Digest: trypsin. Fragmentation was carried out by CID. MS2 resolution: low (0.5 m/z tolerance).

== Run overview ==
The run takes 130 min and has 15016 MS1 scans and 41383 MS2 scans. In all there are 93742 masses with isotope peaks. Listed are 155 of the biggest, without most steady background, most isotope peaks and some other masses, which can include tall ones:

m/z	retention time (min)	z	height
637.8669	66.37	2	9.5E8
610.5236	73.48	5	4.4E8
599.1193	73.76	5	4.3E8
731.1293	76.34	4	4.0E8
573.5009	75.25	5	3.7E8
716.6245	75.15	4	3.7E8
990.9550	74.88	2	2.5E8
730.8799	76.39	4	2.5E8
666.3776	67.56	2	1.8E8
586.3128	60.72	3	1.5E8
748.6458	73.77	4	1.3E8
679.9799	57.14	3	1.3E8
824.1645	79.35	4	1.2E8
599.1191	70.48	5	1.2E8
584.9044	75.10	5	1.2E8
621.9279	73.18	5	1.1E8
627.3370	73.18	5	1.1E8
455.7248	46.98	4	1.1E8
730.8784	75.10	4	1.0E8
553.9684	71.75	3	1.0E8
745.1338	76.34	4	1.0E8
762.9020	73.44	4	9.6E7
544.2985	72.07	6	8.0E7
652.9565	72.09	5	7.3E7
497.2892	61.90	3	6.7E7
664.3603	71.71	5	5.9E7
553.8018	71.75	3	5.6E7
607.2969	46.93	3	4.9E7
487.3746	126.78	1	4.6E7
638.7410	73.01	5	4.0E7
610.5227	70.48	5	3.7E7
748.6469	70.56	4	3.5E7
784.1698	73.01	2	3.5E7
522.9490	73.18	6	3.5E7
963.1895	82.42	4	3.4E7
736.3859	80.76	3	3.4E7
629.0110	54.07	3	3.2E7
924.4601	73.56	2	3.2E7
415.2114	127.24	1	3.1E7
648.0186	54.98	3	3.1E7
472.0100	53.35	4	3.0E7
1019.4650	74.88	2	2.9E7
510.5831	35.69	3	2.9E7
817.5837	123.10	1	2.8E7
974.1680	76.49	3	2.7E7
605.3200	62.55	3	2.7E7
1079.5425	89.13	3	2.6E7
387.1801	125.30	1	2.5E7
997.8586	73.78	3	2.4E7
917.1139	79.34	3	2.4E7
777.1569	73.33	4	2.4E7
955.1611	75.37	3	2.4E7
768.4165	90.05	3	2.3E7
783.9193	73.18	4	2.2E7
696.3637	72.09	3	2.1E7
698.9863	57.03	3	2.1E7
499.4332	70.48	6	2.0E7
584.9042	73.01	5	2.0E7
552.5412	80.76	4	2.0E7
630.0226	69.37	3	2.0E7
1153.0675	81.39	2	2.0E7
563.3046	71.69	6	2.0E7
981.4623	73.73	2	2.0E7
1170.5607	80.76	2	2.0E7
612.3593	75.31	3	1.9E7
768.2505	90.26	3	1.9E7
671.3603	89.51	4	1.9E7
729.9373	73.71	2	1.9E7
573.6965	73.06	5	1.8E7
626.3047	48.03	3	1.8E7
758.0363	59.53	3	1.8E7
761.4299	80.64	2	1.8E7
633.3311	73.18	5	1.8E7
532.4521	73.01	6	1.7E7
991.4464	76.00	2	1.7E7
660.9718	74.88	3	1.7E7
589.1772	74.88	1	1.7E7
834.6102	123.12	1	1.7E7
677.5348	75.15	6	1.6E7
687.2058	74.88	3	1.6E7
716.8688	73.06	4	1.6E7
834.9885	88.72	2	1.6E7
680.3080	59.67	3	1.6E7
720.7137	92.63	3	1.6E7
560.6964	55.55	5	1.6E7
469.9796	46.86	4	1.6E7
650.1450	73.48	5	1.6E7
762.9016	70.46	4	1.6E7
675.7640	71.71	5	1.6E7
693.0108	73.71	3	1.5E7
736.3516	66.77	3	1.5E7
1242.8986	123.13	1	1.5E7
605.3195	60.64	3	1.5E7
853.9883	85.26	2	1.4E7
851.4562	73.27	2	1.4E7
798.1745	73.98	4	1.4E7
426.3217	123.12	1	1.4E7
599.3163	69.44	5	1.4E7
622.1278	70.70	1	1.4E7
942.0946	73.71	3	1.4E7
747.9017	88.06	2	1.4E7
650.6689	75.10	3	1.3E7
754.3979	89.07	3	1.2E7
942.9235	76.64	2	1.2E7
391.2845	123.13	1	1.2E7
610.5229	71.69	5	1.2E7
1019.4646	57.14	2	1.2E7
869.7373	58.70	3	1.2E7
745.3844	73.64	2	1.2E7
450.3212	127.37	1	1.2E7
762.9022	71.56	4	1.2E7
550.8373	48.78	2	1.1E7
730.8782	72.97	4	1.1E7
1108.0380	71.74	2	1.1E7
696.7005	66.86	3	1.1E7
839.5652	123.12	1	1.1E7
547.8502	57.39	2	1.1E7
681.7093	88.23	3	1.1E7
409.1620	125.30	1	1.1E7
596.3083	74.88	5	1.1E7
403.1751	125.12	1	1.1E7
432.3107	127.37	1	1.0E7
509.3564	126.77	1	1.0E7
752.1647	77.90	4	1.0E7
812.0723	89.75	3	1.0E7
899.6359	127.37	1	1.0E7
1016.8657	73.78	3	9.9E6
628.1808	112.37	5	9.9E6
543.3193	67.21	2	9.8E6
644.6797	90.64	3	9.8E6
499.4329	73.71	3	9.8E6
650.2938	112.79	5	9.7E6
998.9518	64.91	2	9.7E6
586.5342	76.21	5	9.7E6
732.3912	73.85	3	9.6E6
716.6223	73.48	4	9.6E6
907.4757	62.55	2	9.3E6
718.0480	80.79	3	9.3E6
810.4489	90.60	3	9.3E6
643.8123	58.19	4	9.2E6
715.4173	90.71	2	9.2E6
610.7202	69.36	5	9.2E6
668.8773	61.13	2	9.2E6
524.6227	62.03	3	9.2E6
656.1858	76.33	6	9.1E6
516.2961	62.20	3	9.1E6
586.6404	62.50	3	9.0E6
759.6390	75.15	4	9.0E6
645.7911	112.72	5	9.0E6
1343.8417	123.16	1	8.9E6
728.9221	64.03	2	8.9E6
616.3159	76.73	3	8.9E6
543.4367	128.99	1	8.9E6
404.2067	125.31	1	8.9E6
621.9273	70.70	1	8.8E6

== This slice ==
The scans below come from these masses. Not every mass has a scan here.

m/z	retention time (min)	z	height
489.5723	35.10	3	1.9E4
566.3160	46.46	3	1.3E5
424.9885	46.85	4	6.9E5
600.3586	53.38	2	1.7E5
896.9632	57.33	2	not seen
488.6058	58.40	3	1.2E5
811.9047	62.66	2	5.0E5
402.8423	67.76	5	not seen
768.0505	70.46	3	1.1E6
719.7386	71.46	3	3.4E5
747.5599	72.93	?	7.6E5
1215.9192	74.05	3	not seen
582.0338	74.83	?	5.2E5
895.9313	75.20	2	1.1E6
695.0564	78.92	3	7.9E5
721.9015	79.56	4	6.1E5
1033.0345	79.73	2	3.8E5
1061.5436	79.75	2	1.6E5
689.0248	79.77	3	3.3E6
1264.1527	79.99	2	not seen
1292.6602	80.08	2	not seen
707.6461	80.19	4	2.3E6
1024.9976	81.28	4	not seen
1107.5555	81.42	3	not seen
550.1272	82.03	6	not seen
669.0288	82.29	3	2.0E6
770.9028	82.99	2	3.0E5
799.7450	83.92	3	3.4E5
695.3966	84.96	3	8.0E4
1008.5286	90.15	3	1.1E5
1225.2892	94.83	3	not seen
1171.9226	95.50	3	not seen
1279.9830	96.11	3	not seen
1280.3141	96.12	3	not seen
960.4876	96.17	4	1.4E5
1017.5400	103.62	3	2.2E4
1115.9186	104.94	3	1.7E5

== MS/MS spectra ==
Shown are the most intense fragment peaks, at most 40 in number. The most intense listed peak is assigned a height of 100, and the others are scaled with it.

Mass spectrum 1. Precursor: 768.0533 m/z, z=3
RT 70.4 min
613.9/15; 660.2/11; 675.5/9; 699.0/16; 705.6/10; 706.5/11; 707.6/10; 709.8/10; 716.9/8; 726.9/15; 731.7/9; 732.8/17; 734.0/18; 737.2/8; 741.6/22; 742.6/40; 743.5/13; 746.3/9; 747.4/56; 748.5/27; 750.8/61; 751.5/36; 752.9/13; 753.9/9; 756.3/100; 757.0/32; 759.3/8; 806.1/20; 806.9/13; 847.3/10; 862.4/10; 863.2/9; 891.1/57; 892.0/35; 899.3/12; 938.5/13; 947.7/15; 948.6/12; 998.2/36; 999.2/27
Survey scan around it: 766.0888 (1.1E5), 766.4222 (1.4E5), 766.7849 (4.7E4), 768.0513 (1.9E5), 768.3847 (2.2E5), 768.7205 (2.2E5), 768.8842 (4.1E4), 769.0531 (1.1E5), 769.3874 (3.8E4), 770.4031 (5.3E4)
Annotation: {"706.5": "y11^2+", "741.6": "y6", "806.1": "y13^2+", "862.4": "y14^2+", "891.1": "y15^2+", "947.7": "y16^2+", "998.2": "y17^2+"}
Candidate sequences:
* [Carbamidomethyl]-YSTIGLAQQWDQLHQLGMR (30%)

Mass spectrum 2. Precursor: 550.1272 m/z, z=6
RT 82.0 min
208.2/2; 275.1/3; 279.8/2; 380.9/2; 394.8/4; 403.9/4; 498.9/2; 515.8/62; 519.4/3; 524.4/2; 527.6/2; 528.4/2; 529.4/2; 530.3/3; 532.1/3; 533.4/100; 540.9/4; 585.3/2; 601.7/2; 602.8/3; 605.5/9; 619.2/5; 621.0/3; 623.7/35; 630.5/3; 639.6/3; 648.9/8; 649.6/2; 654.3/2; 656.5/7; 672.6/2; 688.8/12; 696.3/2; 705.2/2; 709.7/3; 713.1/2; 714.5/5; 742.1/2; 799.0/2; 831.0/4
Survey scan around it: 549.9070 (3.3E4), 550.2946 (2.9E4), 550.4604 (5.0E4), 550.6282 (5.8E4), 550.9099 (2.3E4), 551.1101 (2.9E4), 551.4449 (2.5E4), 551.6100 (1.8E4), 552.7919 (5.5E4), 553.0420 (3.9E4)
Annotation: {"275.1": "b2", "533.4": "b15^3+", "605.5": "b11^2+ or y16^3+", "621.0": "y11^2+", "705.2": "b6", "713.1": "y13^2+", "799.0": "b15^2+"}
Candidate sequences:
* HHPADFTPAVHASLDKFLASVSTVLTSKYR (45%)
* HHPADFTPAVHASLDKFIASVSTVLTSKYR (45%)
I/L variants: identical fragment masses.

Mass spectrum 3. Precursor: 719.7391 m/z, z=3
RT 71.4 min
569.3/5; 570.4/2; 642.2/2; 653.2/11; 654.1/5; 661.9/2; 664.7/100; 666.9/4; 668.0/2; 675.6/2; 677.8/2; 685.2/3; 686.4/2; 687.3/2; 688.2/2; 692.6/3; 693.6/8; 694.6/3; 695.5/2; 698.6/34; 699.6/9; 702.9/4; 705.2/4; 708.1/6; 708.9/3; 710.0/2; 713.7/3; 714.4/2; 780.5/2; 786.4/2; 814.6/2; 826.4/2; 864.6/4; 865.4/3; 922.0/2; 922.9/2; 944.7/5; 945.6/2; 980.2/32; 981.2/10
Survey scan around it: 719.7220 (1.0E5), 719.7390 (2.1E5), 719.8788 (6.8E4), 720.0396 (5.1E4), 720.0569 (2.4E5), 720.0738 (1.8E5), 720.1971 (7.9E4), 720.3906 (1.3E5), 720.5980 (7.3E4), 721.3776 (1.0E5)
Annotation: {"569.3": "y5", "698.6": "y6", "699.6": "y6 13C"}
Candidate sequences:
* [Carbamidomethyl]-QESLLSRFEALKEPLAIR (35%)

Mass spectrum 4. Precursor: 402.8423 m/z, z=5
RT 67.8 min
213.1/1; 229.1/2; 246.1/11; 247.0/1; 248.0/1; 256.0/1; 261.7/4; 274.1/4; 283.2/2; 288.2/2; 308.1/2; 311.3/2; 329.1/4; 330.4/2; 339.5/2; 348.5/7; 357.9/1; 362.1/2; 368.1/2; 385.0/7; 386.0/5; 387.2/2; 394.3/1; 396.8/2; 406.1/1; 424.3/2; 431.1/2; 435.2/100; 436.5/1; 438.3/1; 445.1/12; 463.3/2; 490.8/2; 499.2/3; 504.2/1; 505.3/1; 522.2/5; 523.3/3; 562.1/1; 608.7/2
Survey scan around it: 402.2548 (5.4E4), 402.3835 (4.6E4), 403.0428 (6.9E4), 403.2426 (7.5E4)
Annotation: {"246.1": "a2", "261.7": "y4^2+", "274.1": "b2", "311.3": "y5^2+", "445.1": "y11^3+ or b8^2+", "522.2": "y4"}
Candidate sequences:
* C[Carbamidomethyl]LPGLHPIFKLLVPHIR (99%)

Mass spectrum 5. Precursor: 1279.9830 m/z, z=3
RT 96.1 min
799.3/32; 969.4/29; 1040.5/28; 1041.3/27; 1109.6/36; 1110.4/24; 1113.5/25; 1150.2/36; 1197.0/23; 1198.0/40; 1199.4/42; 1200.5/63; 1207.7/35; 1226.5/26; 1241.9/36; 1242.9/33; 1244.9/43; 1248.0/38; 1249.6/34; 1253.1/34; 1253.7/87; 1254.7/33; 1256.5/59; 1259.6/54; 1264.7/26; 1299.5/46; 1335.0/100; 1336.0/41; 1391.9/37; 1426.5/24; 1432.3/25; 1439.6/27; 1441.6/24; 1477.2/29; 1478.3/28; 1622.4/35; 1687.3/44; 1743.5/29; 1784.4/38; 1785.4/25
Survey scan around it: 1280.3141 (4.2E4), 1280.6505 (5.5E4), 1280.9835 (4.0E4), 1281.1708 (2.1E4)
Annotation: {"799.3": "y7", "969.4": "y9 or b9-NH3", "1040.5": "y10 or b10-NH3", "1150.2": "y21^2+", "1200.5": "b22^2+", "1256.5": "y35^3+", "1299.5": "y24^2+ or b24^2+", "1335.0": "y25^2+", "1439.6": "y14", "1477.2": "y28^2+"}
Candidate sequences:
* APGQLEC[Carbamidomethyl]ETAIAALNSC[Carbamidomethyl]LRDLDQASLAAVSQQLAPR (90%)

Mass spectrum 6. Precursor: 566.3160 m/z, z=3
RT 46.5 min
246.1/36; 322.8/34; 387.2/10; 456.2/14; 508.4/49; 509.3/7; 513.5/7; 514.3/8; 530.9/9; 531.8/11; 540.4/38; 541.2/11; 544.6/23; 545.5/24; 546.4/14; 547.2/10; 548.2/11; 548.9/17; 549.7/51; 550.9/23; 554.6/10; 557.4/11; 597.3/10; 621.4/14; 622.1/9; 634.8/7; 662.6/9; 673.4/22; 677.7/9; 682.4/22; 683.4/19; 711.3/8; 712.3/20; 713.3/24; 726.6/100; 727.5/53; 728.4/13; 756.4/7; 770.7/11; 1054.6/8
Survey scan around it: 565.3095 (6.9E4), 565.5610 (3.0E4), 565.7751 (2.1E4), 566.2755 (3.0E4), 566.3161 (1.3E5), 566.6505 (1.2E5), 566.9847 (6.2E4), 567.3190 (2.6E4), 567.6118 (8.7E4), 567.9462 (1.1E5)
Annotation: {"246.1": "y2", "322.8": "y5^2+", "387.2": "y6^2+", "456.2": "b4", "508.4": "y8^2+", "513.5": "y4-H2O", "514.3": "y4-NH3", "621.4": "y10^2+", "677.7": "y11^2+", "682.4": "b6", "726.6": "b12^2+", "756.4": "y6-NH3"}
Candidate sequences:
* SRVLPELEEIREAR (99%)

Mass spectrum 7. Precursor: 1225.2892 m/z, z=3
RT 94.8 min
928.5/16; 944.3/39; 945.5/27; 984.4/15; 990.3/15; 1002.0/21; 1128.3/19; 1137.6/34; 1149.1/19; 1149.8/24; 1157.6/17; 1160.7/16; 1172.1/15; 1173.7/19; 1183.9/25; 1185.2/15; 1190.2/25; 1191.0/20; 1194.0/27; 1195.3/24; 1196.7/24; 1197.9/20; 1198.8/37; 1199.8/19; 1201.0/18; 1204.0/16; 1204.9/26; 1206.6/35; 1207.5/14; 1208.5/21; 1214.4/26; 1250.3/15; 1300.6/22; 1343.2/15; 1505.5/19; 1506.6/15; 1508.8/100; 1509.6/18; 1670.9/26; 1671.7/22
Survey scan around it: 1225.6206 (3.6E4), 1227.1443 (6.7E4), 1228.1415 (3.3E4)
Annotation: {"928.5": "b19^2+ or y9-NH3", "990.3": "b10", "1002.0": "b20^2+", "1173.7": "y11", "1194.0": "y23^2+", "1670.9": "y16", "1671.7": "y16 13C"}
Candidate sequences:
* GYRSPLSAASPAELPTEGAFPDGVEDISTLLADVAR selected as M+1 (60%)

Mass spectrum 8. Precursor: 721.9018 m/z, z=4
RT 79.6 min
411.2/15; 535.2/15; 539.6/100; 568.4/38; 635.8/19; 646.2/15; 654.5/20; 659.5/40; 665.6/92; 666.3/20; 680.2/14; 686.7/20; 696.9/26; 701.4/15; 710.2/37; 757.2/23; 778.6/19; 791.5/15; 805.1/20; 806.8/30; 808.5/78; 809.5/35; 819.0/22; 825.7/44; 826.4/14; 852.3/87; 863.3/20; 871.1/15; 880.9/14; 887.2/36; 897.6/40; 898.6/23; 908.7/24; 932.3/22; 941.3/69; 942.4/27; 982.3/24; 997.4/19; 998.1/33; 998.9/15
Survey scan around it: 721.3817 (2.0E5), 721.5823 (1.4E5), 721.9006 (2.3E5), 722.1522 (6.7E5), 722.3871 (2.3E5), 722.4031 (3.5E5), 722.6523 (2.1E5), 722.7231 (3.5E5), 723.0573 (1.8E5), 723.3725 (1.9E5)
Annotation: {"411.2": "b4", "539.6": "y14^3+", "568.4": "y15^3+", "635.8": "b13^2+", "666.3": "b7", "808.5": "y14^2+", "825.7": "y23^3+", "852.3": "y15^2+", "863.3": "y24^3+", "887.2": "y25^3+", "908.7": "y16^2+", "982.3": "y17^2+"}
Candidate sequences:
* IIALGPTGAQFLSPVIVEIPHFASH[Carbamidomethyl]GR (20%)
* IIALGPTGAQFLSPVIVEIPH[Carbamidomethyl]FASHGR (20%)
The site of the modification is ambiguous.

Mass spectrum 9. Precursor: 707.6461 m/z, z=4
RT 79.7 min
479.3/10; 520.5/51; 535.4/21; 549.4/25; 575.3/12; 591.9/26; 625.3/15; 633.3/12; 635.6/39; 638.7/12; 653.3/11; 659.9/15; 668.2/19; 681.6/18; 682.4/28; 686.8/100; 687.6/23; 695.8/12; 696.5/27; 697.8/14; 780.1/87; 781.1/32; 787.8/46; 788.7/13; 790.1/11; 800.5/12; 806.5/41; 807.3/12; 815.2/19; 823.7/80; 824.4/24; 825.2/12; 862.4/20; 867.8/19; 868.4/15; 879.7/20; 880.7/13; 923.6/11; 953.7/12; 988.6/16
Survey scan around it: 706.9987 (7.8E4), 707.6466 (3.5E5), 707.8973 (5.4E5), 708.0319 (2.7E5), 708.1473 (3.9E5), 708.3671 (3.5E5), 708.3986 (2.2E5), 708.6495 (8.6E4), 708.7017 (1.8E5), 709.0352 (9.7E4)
Annotation: {"520.5": "y14^3+", "635.6": "b13^2+", "780.1": "y14^2+", "787.8": "y22^3+", "790.1": "b16^2+", "806.5": "y23^3+", "823.7": "y15^2+", "953.7": "y17^2+"}
Candidate sequences:
* IIALGPTGAQFLSPVIVEIPHFASHGR (90%)

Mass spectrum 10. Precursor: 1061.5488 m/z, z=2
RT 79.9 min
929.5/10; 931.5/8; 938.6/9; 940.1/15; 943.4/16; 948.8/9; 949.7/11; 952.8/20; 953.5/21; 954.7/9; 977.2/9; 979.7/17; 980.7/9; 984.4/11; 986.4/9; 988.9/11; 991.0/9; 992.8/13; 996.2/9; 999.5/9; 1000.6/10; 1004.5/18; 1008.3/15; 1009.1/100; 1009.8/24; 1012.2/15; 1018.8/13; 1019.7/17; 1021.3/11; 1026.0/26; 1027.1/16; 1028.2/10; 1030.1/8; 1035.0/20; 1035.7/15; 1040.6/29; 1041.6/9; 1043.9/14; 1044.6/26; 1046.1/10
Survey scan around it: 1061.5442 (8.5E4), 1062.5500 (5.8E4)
Annotation: none made
Candidate sequences:
* [Carbamidomethyl]-GHSNIYEVFLTQTVDTLK (25%)
* LVSSKEDLAGPSAGSSSARFR (20%)
The fragments do not clearly separate these candidates.

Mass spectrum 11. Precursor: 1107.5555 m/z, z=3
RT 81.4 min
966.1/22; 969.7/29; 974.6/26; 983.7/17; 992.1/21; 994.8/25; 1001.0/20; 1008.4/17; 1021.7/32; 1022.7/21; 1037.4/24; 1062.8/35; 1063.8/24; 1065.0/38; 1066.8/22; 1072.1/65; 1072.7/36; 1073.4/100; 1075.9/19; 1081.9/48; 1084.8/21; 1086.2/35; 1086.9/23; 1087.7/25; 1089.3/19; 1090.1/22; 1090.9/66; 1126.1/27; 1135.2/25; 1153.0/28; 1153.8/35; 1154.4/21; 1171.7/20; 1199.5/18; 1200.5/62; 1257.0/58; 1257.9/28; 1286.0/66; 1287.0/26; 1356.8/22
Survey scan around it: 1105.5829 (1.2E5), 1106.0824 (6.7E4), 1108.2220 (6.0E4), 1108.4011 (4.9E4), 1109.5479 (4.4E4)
Annotation: {"1171.7": "y20^2+", "1257.0": "y22^2+"}
Candidate sequences:
* QFYVAAQGILWNYHPEPTDPSLNSIPSFK selected as M+1 (40%)

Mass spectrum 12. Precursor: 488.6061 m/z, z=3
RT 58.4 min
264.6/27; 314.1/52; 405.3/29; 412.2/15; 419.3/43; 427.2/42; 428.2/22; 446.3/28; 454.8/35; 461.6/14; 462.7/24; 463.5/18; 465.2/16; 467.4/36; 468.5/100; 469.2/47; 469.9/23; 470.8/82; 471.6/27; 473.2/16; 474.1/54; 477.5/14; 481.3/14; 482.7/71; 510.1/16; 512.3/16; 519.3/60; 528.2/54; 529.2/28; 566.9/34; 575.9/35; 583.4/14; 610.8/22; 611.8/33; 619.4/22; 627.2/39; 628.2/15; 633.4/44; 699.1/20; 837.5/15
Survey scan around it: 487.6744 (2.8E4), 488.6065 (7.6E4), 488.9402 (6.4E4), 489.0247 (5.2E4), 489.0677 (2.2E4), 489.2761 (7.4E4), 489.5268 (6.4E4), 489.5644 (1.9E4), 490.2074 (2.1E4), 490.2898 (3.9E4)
Annotation: {"264.6": "y5^2+", "314.1": "y3", "419.3": "b7^2+", "427.2": "y4", "469.2": "b8^2+", "482.7": "precursor-H2O^3+", "510.1": "y5-H2O or b9-H2O^2+", "519.3": "b9^2+", "528.2": "y5", "566.9": "b10-H2O^2+ or y10-H2O^2+", "575.9": "y10^2+ or b10^2+", "611.8": "b11^2+", "619.4": "y11^2+", "627.2": "y6", "628.2": "y6 13C", "837.5": "b7"}
Candidate sequences:
* LLSHC[Carbamidomethyl]LLVTLASH (99%)

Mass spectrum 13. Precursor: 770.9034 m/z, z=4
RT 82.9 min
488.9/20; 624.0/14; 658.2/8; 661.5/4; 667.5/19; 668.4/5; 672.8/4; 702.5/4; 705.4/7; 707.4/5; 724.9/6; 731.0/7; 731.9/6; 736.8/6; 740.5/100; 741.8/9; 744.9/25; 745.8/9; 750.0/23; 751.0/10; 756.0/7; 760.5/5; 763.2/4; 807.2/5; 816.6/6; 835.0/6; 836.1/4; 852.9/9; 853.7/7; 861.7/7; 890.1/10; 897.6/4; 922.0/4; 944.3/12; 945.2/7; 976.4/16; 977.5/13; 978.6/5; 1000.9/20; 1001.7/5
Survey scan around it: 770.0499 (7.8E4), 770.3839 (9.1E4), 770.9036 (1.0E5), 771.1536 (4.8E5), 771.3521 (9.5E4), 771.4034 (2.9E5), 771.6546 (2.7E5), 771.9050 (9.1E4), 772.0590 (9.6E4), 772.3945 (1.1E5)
Annotation: {"488.9": "y8^2+", "667.5": "y5", "668.4": "y5 13C", "976.4": "y8"}
Candidate sequences:
* [Carbamidomethyl]-HLEGLSEEAIMELNLPTGIPIVYELDK (25%)

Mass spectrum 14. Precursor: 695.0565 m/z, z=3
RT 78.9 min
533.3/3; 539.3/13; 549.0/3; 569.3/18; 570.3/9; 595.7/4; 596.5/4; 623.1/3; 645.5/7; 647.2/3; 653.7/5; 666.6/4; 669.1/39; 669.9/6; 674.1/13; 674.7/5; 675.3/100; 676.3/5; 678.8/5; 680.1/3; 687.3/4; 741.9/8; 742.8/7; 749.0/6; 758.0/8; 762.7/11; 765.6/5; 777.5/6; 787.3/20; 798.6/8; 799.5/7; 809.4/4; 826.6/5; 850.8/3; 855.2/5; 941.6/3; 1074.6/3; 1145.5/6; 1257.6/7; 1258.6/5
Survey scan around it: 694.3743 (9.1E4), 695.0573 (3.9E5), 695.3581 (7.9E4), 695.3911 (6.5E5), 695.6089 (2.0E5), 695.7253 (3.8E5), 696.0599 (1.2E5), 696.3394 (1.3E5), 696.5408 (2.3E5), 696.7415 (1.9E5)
Annotation: {"569.3": "y5", "758.0": "b13^2+", "765.6": "y13^2+", "826.6": "y7", "1257.6": "b11", "1258.6": "b11 13C"}
Candidate sequences:
* [Gln->pyro-Glu]-QESLLSRFEALKEPLAIR (60%)

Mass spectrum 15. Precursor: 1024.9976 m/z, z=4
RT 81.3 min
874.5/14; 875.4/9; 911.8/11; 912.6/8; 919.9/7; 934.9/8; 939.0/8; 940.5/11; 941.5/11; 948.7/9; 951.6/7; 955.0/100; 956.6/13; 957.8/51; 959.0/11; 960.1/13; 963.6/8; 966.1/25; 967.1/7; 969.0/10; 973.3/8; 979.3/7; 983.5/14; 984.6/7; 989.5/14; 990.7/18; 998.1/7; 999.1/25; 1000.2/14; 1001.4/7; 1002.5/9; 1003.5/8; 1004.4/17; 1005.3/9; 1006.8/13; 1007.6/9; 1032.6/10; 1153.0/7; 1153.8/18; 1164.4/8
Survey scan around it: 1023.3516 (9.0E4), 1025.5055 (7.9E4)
Annotation: none made
Candidate sequences: unknown

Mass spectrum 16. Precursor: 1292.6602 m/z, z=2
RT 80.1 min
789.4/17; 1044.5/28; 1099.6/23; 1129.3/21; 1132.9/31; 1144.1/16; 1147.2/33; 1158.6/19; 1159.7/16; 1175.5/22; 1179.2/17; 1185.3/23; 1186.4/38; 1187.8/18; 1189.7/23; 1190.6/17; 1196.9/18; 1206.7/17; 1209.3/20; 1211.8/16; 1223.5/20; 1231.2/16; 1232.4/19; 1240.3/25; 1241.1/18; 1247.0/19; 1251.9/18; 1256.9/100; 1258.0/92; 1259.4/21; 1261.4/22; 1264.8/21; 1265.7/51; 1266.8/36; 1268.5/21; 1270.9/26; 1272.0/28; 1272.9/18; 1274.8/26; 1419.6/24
Annotation: none made
Candidate sequences: unidentified

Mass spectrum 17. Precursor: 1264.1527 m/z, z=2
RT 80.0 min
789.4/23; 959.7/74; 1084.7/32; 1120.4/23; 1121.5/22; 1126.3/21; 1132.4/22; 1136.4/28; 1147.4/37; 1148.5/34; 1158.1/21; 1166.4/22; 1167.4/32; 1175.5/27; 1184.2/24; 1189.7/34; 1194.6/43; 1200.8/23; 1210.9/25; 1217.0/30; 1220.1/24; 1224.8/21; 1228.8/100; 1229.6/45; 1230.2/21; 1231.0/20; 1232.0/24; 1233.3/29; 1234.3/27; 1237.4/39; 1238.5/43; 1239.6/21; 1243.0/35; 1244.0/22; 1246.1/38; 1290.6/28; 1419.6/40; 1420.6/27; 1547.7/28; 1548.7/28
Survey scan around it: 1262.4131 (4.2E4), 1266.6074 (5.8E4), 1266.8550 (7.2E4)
Annotation: {"789.4": "y7", "959.7": "y18^2+", "1132.4": "y10", "1147.4": "y21^2+", "1189.7": "y11", "1228.8": "y22^2+", "1237.4": "b11", "1290.6": "y12", "1419.6": "y13", "1420.6": "y13 13C", "1547.7": "y14", "1548.7": "y14 13C"}
Candidate sequences:
* AYFLDGSLLKETGTLESQLEANK (90%)

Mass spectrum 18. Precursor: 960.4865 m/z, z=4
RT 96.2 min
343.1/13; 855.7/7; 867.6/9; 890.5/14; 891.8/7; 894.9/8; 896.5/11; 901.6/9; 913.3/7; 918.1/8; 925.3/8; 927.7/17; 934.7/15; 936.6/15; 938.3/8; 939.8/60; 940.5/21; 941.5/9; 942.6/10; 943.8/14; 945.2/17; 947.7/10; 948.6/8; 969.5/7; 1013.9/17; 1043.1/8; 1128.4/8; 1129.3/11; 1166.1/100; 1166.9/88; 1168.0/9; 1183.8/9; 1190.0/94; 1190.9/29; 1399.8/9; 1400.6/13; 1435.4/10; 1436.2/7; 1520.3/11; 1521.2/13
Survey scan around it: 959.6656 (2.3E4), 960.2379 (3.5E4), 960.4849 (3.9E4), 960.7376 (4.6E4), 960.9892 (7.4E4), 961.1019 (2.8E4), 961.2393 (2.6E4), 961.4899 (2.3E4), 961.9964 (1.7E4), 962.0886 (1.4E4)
Annotation: none made
Candidate sequences: not identified

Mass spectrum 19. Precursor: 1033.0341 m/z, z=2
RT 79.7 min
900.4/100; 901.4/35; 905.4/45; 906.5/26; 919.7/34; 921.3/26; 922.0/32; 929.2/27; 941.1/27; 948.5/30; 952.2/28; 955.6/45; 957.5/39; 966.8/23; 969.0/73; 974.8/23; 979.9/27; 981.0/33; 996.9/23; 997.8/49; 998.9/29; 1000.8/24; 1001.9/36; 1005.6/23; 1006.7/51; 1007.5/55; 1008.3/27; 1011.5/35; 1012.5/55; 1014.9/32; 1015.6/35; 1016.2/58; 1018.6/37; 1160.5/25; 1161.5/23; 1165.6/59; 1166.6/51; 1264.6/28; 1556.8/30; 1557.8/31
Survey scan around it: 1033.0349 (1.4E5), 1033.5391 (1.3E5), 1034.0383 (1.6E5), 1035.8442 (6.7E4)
Annotation: {"900.4": "b8", "901.4": "b8 13C", "905.4": "y8", "906.5": "y8 13C", "1018.6": "y9", "1160.5": "b10", "1161.5": "b10 13C", "1165.6": "y10", "1166.6": "y10 13C", "1264.6": "y11", "1556.8": "y13", "1557.8": "y13 13C"}
Candidate sequences:
* GHSNIYEVFLTQTVDTLK (90%)

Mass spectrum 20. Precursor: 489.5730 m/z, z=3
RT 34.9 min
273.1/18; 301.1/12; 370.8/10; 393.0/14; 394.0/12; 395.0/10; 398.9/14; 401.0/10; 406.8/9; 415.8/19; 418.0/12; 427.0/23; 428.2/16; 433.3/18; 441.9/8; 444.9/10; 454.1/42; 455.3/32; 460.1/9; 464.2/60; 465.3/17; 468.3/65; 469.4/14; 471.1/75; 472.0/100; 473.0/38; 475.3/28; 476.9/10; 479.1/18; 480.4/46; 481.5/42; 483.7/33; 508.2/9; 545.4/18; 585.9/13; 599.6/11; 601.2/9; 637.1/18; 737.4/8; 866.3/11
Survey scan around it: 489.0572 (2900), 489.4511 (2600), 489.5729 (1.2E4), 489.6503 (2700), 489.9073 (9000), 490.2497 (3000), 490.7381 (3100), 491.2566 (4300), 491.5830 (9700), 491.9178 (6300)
Annotation: none made
Candidate sequences: no reliable match

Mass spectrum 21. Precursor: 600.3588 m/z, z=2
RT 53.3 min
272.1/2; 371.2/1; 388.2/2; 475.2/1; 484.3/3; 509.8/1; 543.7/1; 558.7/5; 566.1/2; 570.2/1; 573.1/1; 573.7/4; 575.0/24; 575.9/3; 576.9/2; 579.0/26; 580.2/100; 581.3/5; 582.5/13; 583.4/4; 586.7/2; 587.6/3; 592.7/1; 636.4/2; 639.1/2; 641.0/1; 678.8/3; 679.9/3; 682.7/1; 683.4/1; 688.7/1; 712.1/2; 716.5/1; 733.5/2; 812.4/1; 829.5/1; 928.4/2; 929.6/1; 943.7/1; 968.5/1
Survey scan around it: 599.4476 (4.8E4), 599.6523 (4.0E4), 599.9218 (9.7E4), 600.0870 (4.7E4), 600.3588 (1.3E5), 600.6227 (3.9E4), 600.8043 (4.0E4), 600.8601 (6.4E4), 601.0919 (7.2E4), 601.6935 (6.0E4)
Annotation: {"388.2": "y4", "484.3": "b4", "928.4": "y10", "929.6": "y10 13C", "968.5": "b10"}
Candidate sequences:
* [Carbamidomethyl]-TLVLIGASGVGR (40%)

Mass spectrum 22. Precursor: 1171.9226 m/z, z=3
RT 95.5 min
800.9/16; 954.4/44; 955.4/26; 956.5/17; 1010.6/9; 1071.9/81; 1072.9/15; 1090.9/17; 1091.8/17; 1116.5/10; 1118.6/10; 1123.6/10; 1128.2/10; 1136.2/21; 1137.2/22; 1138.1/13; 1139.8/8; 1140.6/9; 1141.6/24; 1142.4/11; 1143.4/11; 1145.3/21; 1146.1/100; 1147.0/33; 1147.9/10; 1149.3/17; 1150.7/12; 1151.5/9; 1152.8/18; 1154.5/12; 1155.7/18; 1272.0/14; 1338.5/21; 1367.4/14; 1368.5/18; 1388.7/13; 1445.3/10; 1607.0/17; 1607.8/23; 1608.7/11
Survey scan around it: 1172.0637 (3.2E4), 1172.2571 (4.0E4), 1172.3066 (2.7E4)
Annotation: {"800.9": "y15^2+", "954.4": "y9", "955.4": "y9 13C", "1010.6": "y19^2+", "1123.6": "y11-NH3", "1137.2": "y22-H2O^2+", "1140.6": "y11", "1146.1": "y22^2+"}
Candidate sequences:
* [Carbamidomethyl]-AATAPLLEAVDNLSAFASNPEFSSVPAQISPEGR (30%)
* AATAPLLEAVD[Carbamidomethyl]NLSAFASNPEFSSVPAQISPEGR (5%)
The site of the modification is ambiguous.

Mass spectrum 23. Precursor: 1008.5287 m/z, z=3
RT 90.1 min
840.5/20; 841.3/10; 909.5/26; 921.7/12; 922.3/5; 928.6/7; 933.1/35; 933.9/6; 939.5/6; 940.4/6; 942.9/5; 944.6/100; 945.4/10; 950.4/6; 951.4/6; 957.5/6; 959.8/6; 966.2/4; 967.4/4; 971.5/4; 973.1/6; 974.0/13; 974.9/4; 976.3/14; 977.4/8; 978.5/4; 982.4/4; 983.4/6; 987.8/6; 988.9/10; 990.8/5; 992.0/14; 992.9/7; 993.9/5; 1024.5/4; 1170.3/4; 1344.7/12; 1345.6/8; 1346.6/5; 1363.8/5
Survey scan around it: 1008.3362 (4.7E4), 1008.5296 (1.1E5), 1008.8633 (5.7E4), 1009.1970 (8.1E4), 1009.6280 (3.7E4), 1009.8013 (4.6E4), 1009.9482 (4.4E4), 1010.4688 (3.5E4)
Annotation: {"840.5": "b15^2+", "939.5": "b17^2+", "973.1": "y17^2+", "976.3": "y8", "977.4": "y8 13C", "1024.5": "b19^2+", "1344.7": "y12", "1345.6": "y12 13C"}
Candidate sequences:
* HLEGLSEEAIMELNLPTGIPIVYELDK (60%)

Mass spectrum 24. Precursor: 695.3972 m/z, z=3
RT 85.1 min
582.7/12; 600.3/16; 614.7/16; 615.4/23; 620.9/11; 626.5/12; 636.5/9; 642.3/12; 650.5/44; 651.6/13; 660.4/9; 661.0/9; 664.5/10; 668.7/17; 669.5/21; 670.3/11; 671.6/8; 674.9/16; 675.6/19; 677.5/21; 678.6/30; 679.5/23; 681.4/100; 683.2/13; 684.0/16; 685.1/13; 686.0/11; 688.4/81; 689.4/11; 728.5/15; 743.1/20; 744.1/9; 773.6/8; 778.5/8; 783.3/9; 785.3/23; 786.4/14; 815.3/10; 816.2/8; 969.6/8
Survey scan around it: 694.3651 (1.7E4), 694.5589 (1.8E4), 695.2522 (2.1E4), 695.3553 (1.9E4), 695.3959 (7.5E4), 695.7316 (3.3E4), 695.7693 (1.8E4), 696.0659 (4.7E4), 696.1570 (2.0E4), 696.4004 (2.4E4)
Annotation: {"600.3": "y6", "650.5": "b12^2+", "671.6": "y7", "678.6": "b13^2+", "728.5": "y8", "743.1": "b15^2+", "785.3": "y9 or b6-H2O", "969.6": "b20^2+ or b8-H2O"}
Candidate sequences:
* [Carbamidomethyl]-LVQIEYALAAVAGGAPSVGIK (30%)
* LVQIE[Carbamidomethyl]YALAAVAGGAPSVGIK (10%)
The site of the modification is ambiguous.

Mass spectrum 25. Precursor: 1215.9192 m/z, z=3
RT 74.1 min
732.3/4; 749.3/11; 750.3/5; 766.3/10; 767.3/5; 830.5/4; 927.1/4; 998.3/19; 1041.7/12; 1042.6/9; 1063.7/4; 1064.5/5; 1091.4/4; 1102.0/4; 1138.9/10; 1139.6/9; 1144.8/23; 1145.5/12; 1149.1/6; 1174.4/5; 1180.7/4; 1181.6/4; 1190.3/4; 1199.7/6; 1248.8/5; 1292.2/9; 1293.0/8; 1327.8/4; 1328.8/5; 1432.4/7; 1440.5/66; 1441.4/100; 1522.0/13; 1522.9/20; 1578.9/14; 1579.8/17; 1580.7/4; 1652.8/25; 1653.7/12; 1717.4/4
Annotation: {"749.3": "b6-NH3", "750.3": "b6-NH3 13C", "766.3": "b6", "767.3": "b6 13C", "927.1": "y17^2+", "1041.7": "y19^2+", "1063.7": "y11", "1102.0": "y30^3+", "1139.6": "y21-H2O^2+", "1144.8": "y31^3+ or b20-NH3^2+", "1292.2": "y24^2+", "1327.8": "y25^2+", "1440.5": "y27^2+", "1522.0": "y28^2+", "1578.9": "y29^2+"}
Candidate sequences:
* NVQFNYPQASVTDVTQNNFHNYFGGSEIVVAGK selected as M+1 (65%)
* NVQFN[Deamidated]YPQASVTDVTQNNFHNYFGGSEIVVAGK (5%)

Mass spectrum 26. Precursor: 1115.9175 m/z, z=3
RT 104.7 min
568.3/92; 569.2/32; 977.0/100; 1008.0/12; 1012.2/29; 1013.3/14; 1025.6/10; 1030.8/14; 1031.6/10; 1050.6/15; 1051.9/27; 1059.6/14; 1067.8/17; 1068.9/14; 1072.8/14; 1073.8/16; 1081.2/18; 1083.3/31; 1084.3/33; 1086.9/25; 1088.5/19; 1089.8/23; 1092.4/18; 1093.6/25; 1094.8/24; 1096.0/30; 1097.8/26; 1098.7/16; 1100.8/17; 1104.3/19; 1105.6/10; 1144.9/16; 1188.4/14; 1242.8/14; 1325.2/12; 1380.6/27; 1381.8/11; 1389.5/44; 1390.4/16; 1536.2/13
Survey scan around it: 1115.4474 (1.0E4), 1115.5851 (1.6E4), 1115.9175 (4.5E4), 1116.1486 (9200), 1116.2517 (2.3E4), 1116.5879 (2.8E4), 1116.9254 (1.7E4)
Annotation: {"568.3": "y5", "569.2": "y5 13C", "1025.6": "b20^2+", "1325.2": "b27^2+", "1389.5": "b28^2+", "1536.2": "b31^2+"}
Candidate sequences:
* STLITDGSSPINLFNTAFGLLGLGSDGQPPVQK selected as M+1 (45%)
* STLITDGSSPINLFNTAFGLLGLGSDGQ[Deamidated]PPVQK (10%)

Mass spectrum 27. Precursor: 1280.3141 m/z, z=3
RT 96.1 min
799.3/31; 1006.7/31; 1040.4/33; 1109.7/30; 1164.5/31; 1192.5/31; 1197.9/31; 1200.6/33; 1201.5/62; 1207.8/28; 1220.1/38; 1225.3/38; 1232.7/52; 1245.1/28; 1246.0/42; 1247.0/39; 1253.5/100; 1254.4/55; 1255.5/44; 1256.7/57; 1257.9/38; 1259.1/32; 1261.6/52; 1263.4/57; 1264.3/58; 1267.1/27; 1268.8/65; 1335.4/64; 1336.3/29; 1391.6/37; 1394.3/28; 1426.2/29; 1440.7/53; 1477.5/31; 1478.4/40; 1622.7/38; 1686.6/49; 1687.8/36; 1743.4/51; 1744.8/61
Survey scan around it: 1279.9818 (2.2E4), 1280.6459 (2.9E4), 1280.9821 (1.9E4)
Annotation: {"799.3": "y7", "1040.4": "y10 or b10-NH3", "1200.6": "b22^2+", "1207.8": "y22^2+", "1256.7": "y35^3+", "1264.3": "y23^2+", "1335.4": "y25^2+", "1622.7": "y30^2+", "1743.4": "y32^2+"}
Candidate sequences:
* APGQLEC[Carbamidomethyl]ETAIAALN[Deamidated]SC[Carbamidomethyl]LRDLDQASLAAVSQQLAPR (40%)
* APGQLEC[Carbamidomethyl]ETAIAALNSC[Carbamidomethyl]LRDLDQ[Deamidated]ASLAAVSQQLAPR (40%)
The site of the modification is ambiguous.

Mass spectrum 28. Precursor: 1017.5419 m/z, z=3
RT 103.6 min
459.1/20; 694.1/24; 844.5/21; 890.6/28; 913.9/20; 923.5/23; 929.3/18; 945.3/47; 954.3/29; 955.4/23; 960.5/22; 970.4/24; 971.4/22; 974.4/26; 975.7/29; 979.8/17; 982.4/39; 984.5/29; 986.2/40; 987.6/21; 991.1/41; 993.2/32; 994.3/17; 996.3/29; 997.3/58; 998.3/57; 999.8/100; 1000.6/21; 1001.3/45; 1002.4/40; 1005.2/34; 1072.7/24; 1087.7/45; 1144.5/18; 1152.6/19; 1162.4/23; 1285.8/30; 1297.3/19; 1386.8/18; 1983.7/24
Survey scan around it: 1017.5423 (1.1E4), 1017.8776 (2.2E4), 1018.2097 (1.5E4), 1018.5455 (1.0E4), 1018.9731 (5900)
Annotation: {"459.1": "y4", "694.1": "y12^2+", "945.3": "y16^2+", "1001.3": "y17^2+", "1144.5": "b12-H2O", "1162.4": "b12", "1386.8": "y12"}
Candidate sequences:
* SYALGSISVGNLPEYLPFVLQEITSQPK (50%)

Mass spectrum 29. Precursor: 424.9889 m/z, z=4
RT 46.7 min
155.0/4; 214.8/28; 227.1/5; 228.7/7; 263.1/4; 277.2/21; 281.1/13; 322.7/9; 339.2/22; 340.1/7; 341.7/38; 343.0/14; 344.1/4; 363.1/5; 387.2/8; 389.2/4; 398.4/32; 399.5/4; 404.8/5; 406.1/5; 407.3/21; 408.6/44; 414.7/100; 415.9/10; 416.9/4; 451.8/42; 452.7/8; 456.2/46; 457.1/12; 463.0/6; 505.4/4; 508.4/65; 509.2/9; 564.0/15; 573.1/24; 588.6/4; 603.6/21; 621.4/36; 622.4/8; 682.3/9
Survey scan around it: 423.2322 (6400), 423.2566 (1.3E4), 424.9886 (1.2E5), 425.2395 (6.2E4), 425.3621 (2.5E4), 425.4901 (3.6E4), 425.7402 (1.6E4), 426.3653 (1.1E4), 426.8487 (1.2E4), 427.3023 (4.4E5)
The same neutral mass as scan 6, in a different charge state and at about the same time. The peaks in common include that scan's b4, b6, y5^2+, y6^2+, y8^2+ and y10^2+.
Annotation: {"227.1": "b2-NH3", "228.7": "b4^2+", "277.2": "b5^2+", "322.7": "y5^2+", "339.2": "y8^3+", "341.7": "b6^2+", "343.0": "b3", "387.2": "y6^2+", "389.2": "b7-H2O^2+", "398.4": "b7^2+", "414.7": "y10^3+", "451.8": "y7^2+", "456.2": "b4", "457.1": "b4 13C", "463.0": "b8^2+", "508.4": "y8^2+", "564.0": "y9-H2O^2+", "573.1": "y9^2+", "621.4": "y10^2+", "682.3": "b6"}
Candidate sequences:
* SRVLPELEEIREAR (99%)

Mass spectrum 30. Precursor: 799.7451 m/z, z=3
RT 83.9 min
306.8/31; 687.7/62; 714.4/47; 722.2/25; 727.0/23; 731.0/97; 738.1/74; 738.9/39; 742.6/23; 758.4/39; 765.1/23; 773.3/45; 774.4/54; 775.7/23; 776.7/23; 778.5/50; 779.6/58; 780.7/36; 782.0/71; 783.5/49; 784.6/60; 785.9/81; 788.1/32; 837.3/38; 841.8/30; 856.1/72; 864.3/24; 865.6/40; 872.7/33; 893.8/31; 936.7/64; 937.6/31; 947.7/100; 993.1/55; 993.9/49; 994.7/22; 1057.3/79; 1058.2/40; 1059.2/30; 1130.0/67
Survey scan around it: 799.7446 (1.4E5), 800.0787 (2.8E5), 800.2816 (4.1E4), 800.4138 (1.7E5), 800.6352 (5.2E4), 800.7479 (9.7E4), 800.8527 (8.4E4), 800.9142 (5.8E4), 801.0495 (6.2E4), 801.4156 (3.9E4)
Annotation: {"727.0": "y12^2+", "738.1": "y18^3+", "765.1": "b7-NH3", "782.0": "b7", "872.7": "y14^2+", "936.7": "y15^2+", "993.1": "y16^2+", "1057.3": "y17^2+"}
Candidate sequences:
* ANVQLQQYLADLH[Carbamidomethyl]EAEAWIK (15%)
* ANVQLQQYLADLHEAE[Carbamidomethyl]AWIK (10%)
* ANVQLQQYLAD[Carbamidomethyl]LHEAEAWIK (5%)
The site of the modification is ambiguous.

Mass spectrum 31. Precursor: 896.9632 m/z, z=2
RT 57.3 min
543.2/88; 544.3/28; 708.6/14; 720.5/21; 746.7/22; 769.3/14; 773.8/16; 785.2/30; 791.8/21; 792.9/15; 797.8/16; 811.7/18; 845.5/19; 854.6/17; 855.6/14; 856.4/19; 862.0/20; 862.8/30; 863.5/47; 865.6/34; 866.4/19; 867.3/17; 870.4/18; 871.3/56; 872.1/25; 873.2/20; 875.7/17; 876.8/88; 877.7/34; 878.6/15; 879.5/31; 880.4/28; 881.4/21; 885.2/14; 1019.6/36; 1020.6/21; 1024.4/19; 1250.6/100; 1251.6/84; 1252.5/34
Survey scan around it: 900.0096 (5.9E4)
Annotation: {"543.2": "y5", "544.3": "y5 13C", "708.6": "y12^2+", "769.3": "y7", "1024.4": "b8", "1250.6": "b10", "1251.6": "b10 13C"}
Candidate sequences:
* [Gln->pyro-Glu]-QHEVFERDIIPLGEK (60%)

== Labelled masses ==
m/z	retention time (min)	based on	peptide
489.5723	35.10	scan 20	not assigned
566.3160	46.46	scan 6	SRVLPELEEIREAR
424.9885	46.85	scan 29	SRVLPELEEIREAR
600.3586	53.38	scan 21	[Carbamidomethyl]-TLVLIGASGVGR (only a guess)
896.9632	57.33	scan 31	[Gln->pyro-Glu]-QHEVFERDIIPLGEK (uncertain)
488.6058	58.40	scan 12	LLSHC[Carbamidomethyl]LLVTLASH
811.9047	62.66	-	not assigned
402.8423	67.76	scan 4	C[Carbamidomethyl]LPGLHPIFKLLVPHIR
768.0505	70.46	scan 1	[Carbamidomethyl]-YSTIGLAQQWDQLHQLGMR (only a guess)
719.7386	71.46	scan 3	[Carbamidomethyl]-QESLLSRFEALKEPLAIR (only a guess)
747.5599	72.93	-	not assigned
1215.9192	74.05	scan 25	NVQFNYPQASVTDVTQNNFHNYFGGSEIVVAGK selected as M+1 (uncertain)
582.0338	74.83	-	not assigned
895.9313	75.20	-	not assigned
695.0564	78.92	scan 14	[Gln->pyro-Glu]-QESLLSRFEALKEPLAIR (uncertain)
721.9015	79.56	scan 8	IIALGPTGAQFLSPVIVEIPHFASH[Carbamidomethyl]GR (only a guess)
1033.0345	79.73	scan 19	GHSNIYEVFLTQTVDTLK
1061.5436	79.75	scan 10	[Carbamidomethyl]-GHSNIYEVFLTQTVDTLK (only a guess)
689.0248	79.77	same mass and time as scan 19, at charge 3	GHSNIYEVFLTQTVDTLK
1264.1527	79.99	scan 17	AYFLDGSLLKETGTLESQLEANK
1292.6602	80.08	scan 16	not assigned
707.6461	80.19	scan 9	IIALGPTGAQFLSPVIVEIPHFASHGR
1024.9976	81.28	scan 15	not assigned
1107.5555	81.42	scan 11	QFYVAAQGILWNYHPEPTDPSLNSIPSFK selected as M+1 (only a guess)
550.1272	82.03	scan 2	HHPADFTPAVHASLDKFLASVSTVLTSKYR (I or L uncertain)
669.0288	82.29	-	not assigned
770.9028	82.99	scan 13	[Carbamidomethyl]-HLEGLSEEAIMELNLPTGIPIVYELDK (only a guess)
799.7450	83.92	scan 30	ANVQLQQYLADLH[Carbamidomethyl]EAEAWIK (only a guess)
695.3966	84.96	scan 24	[Carbamidomethyl]-LVQIEYALAAVAGGAPSVGIK (only a guess)
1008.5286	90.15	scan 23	HLEGLSEEAIMELNLPTGIPIVYELDK (uncertain)
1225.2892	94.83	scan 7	GYRSPLSAASPAELPTEGAFPDGVEDISTLLADVAR selected as M+1 (uncertain)
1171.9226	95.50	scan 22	[Carbamidomethyl]-AATAPLLEAVDNLSAFASNPEFSSVPAQISPEGR (only a guess)
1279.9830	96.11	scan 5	APGQLEC[Carbamidomethyl]ETAIAALNSC[Carbamidomethyl]LRDLDQASLAAVSQQLAPR
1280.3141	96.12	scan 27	APGQLEC[Carbamidomethyl]ETAIAALN[Deamidated]SC[Carbamidomethyl]LRDLDQASLAAVSQQLAPR (only a guess)
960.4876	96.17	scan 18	not assigned
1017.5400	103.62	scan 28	SYALGSISVGNLPEYLPFVLQEITSQPK (only a guess)
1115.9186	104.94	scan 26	STLITDGSSPINLFNTAFGLLGLGSDGQPPVQK selected as M+1 (only a guess)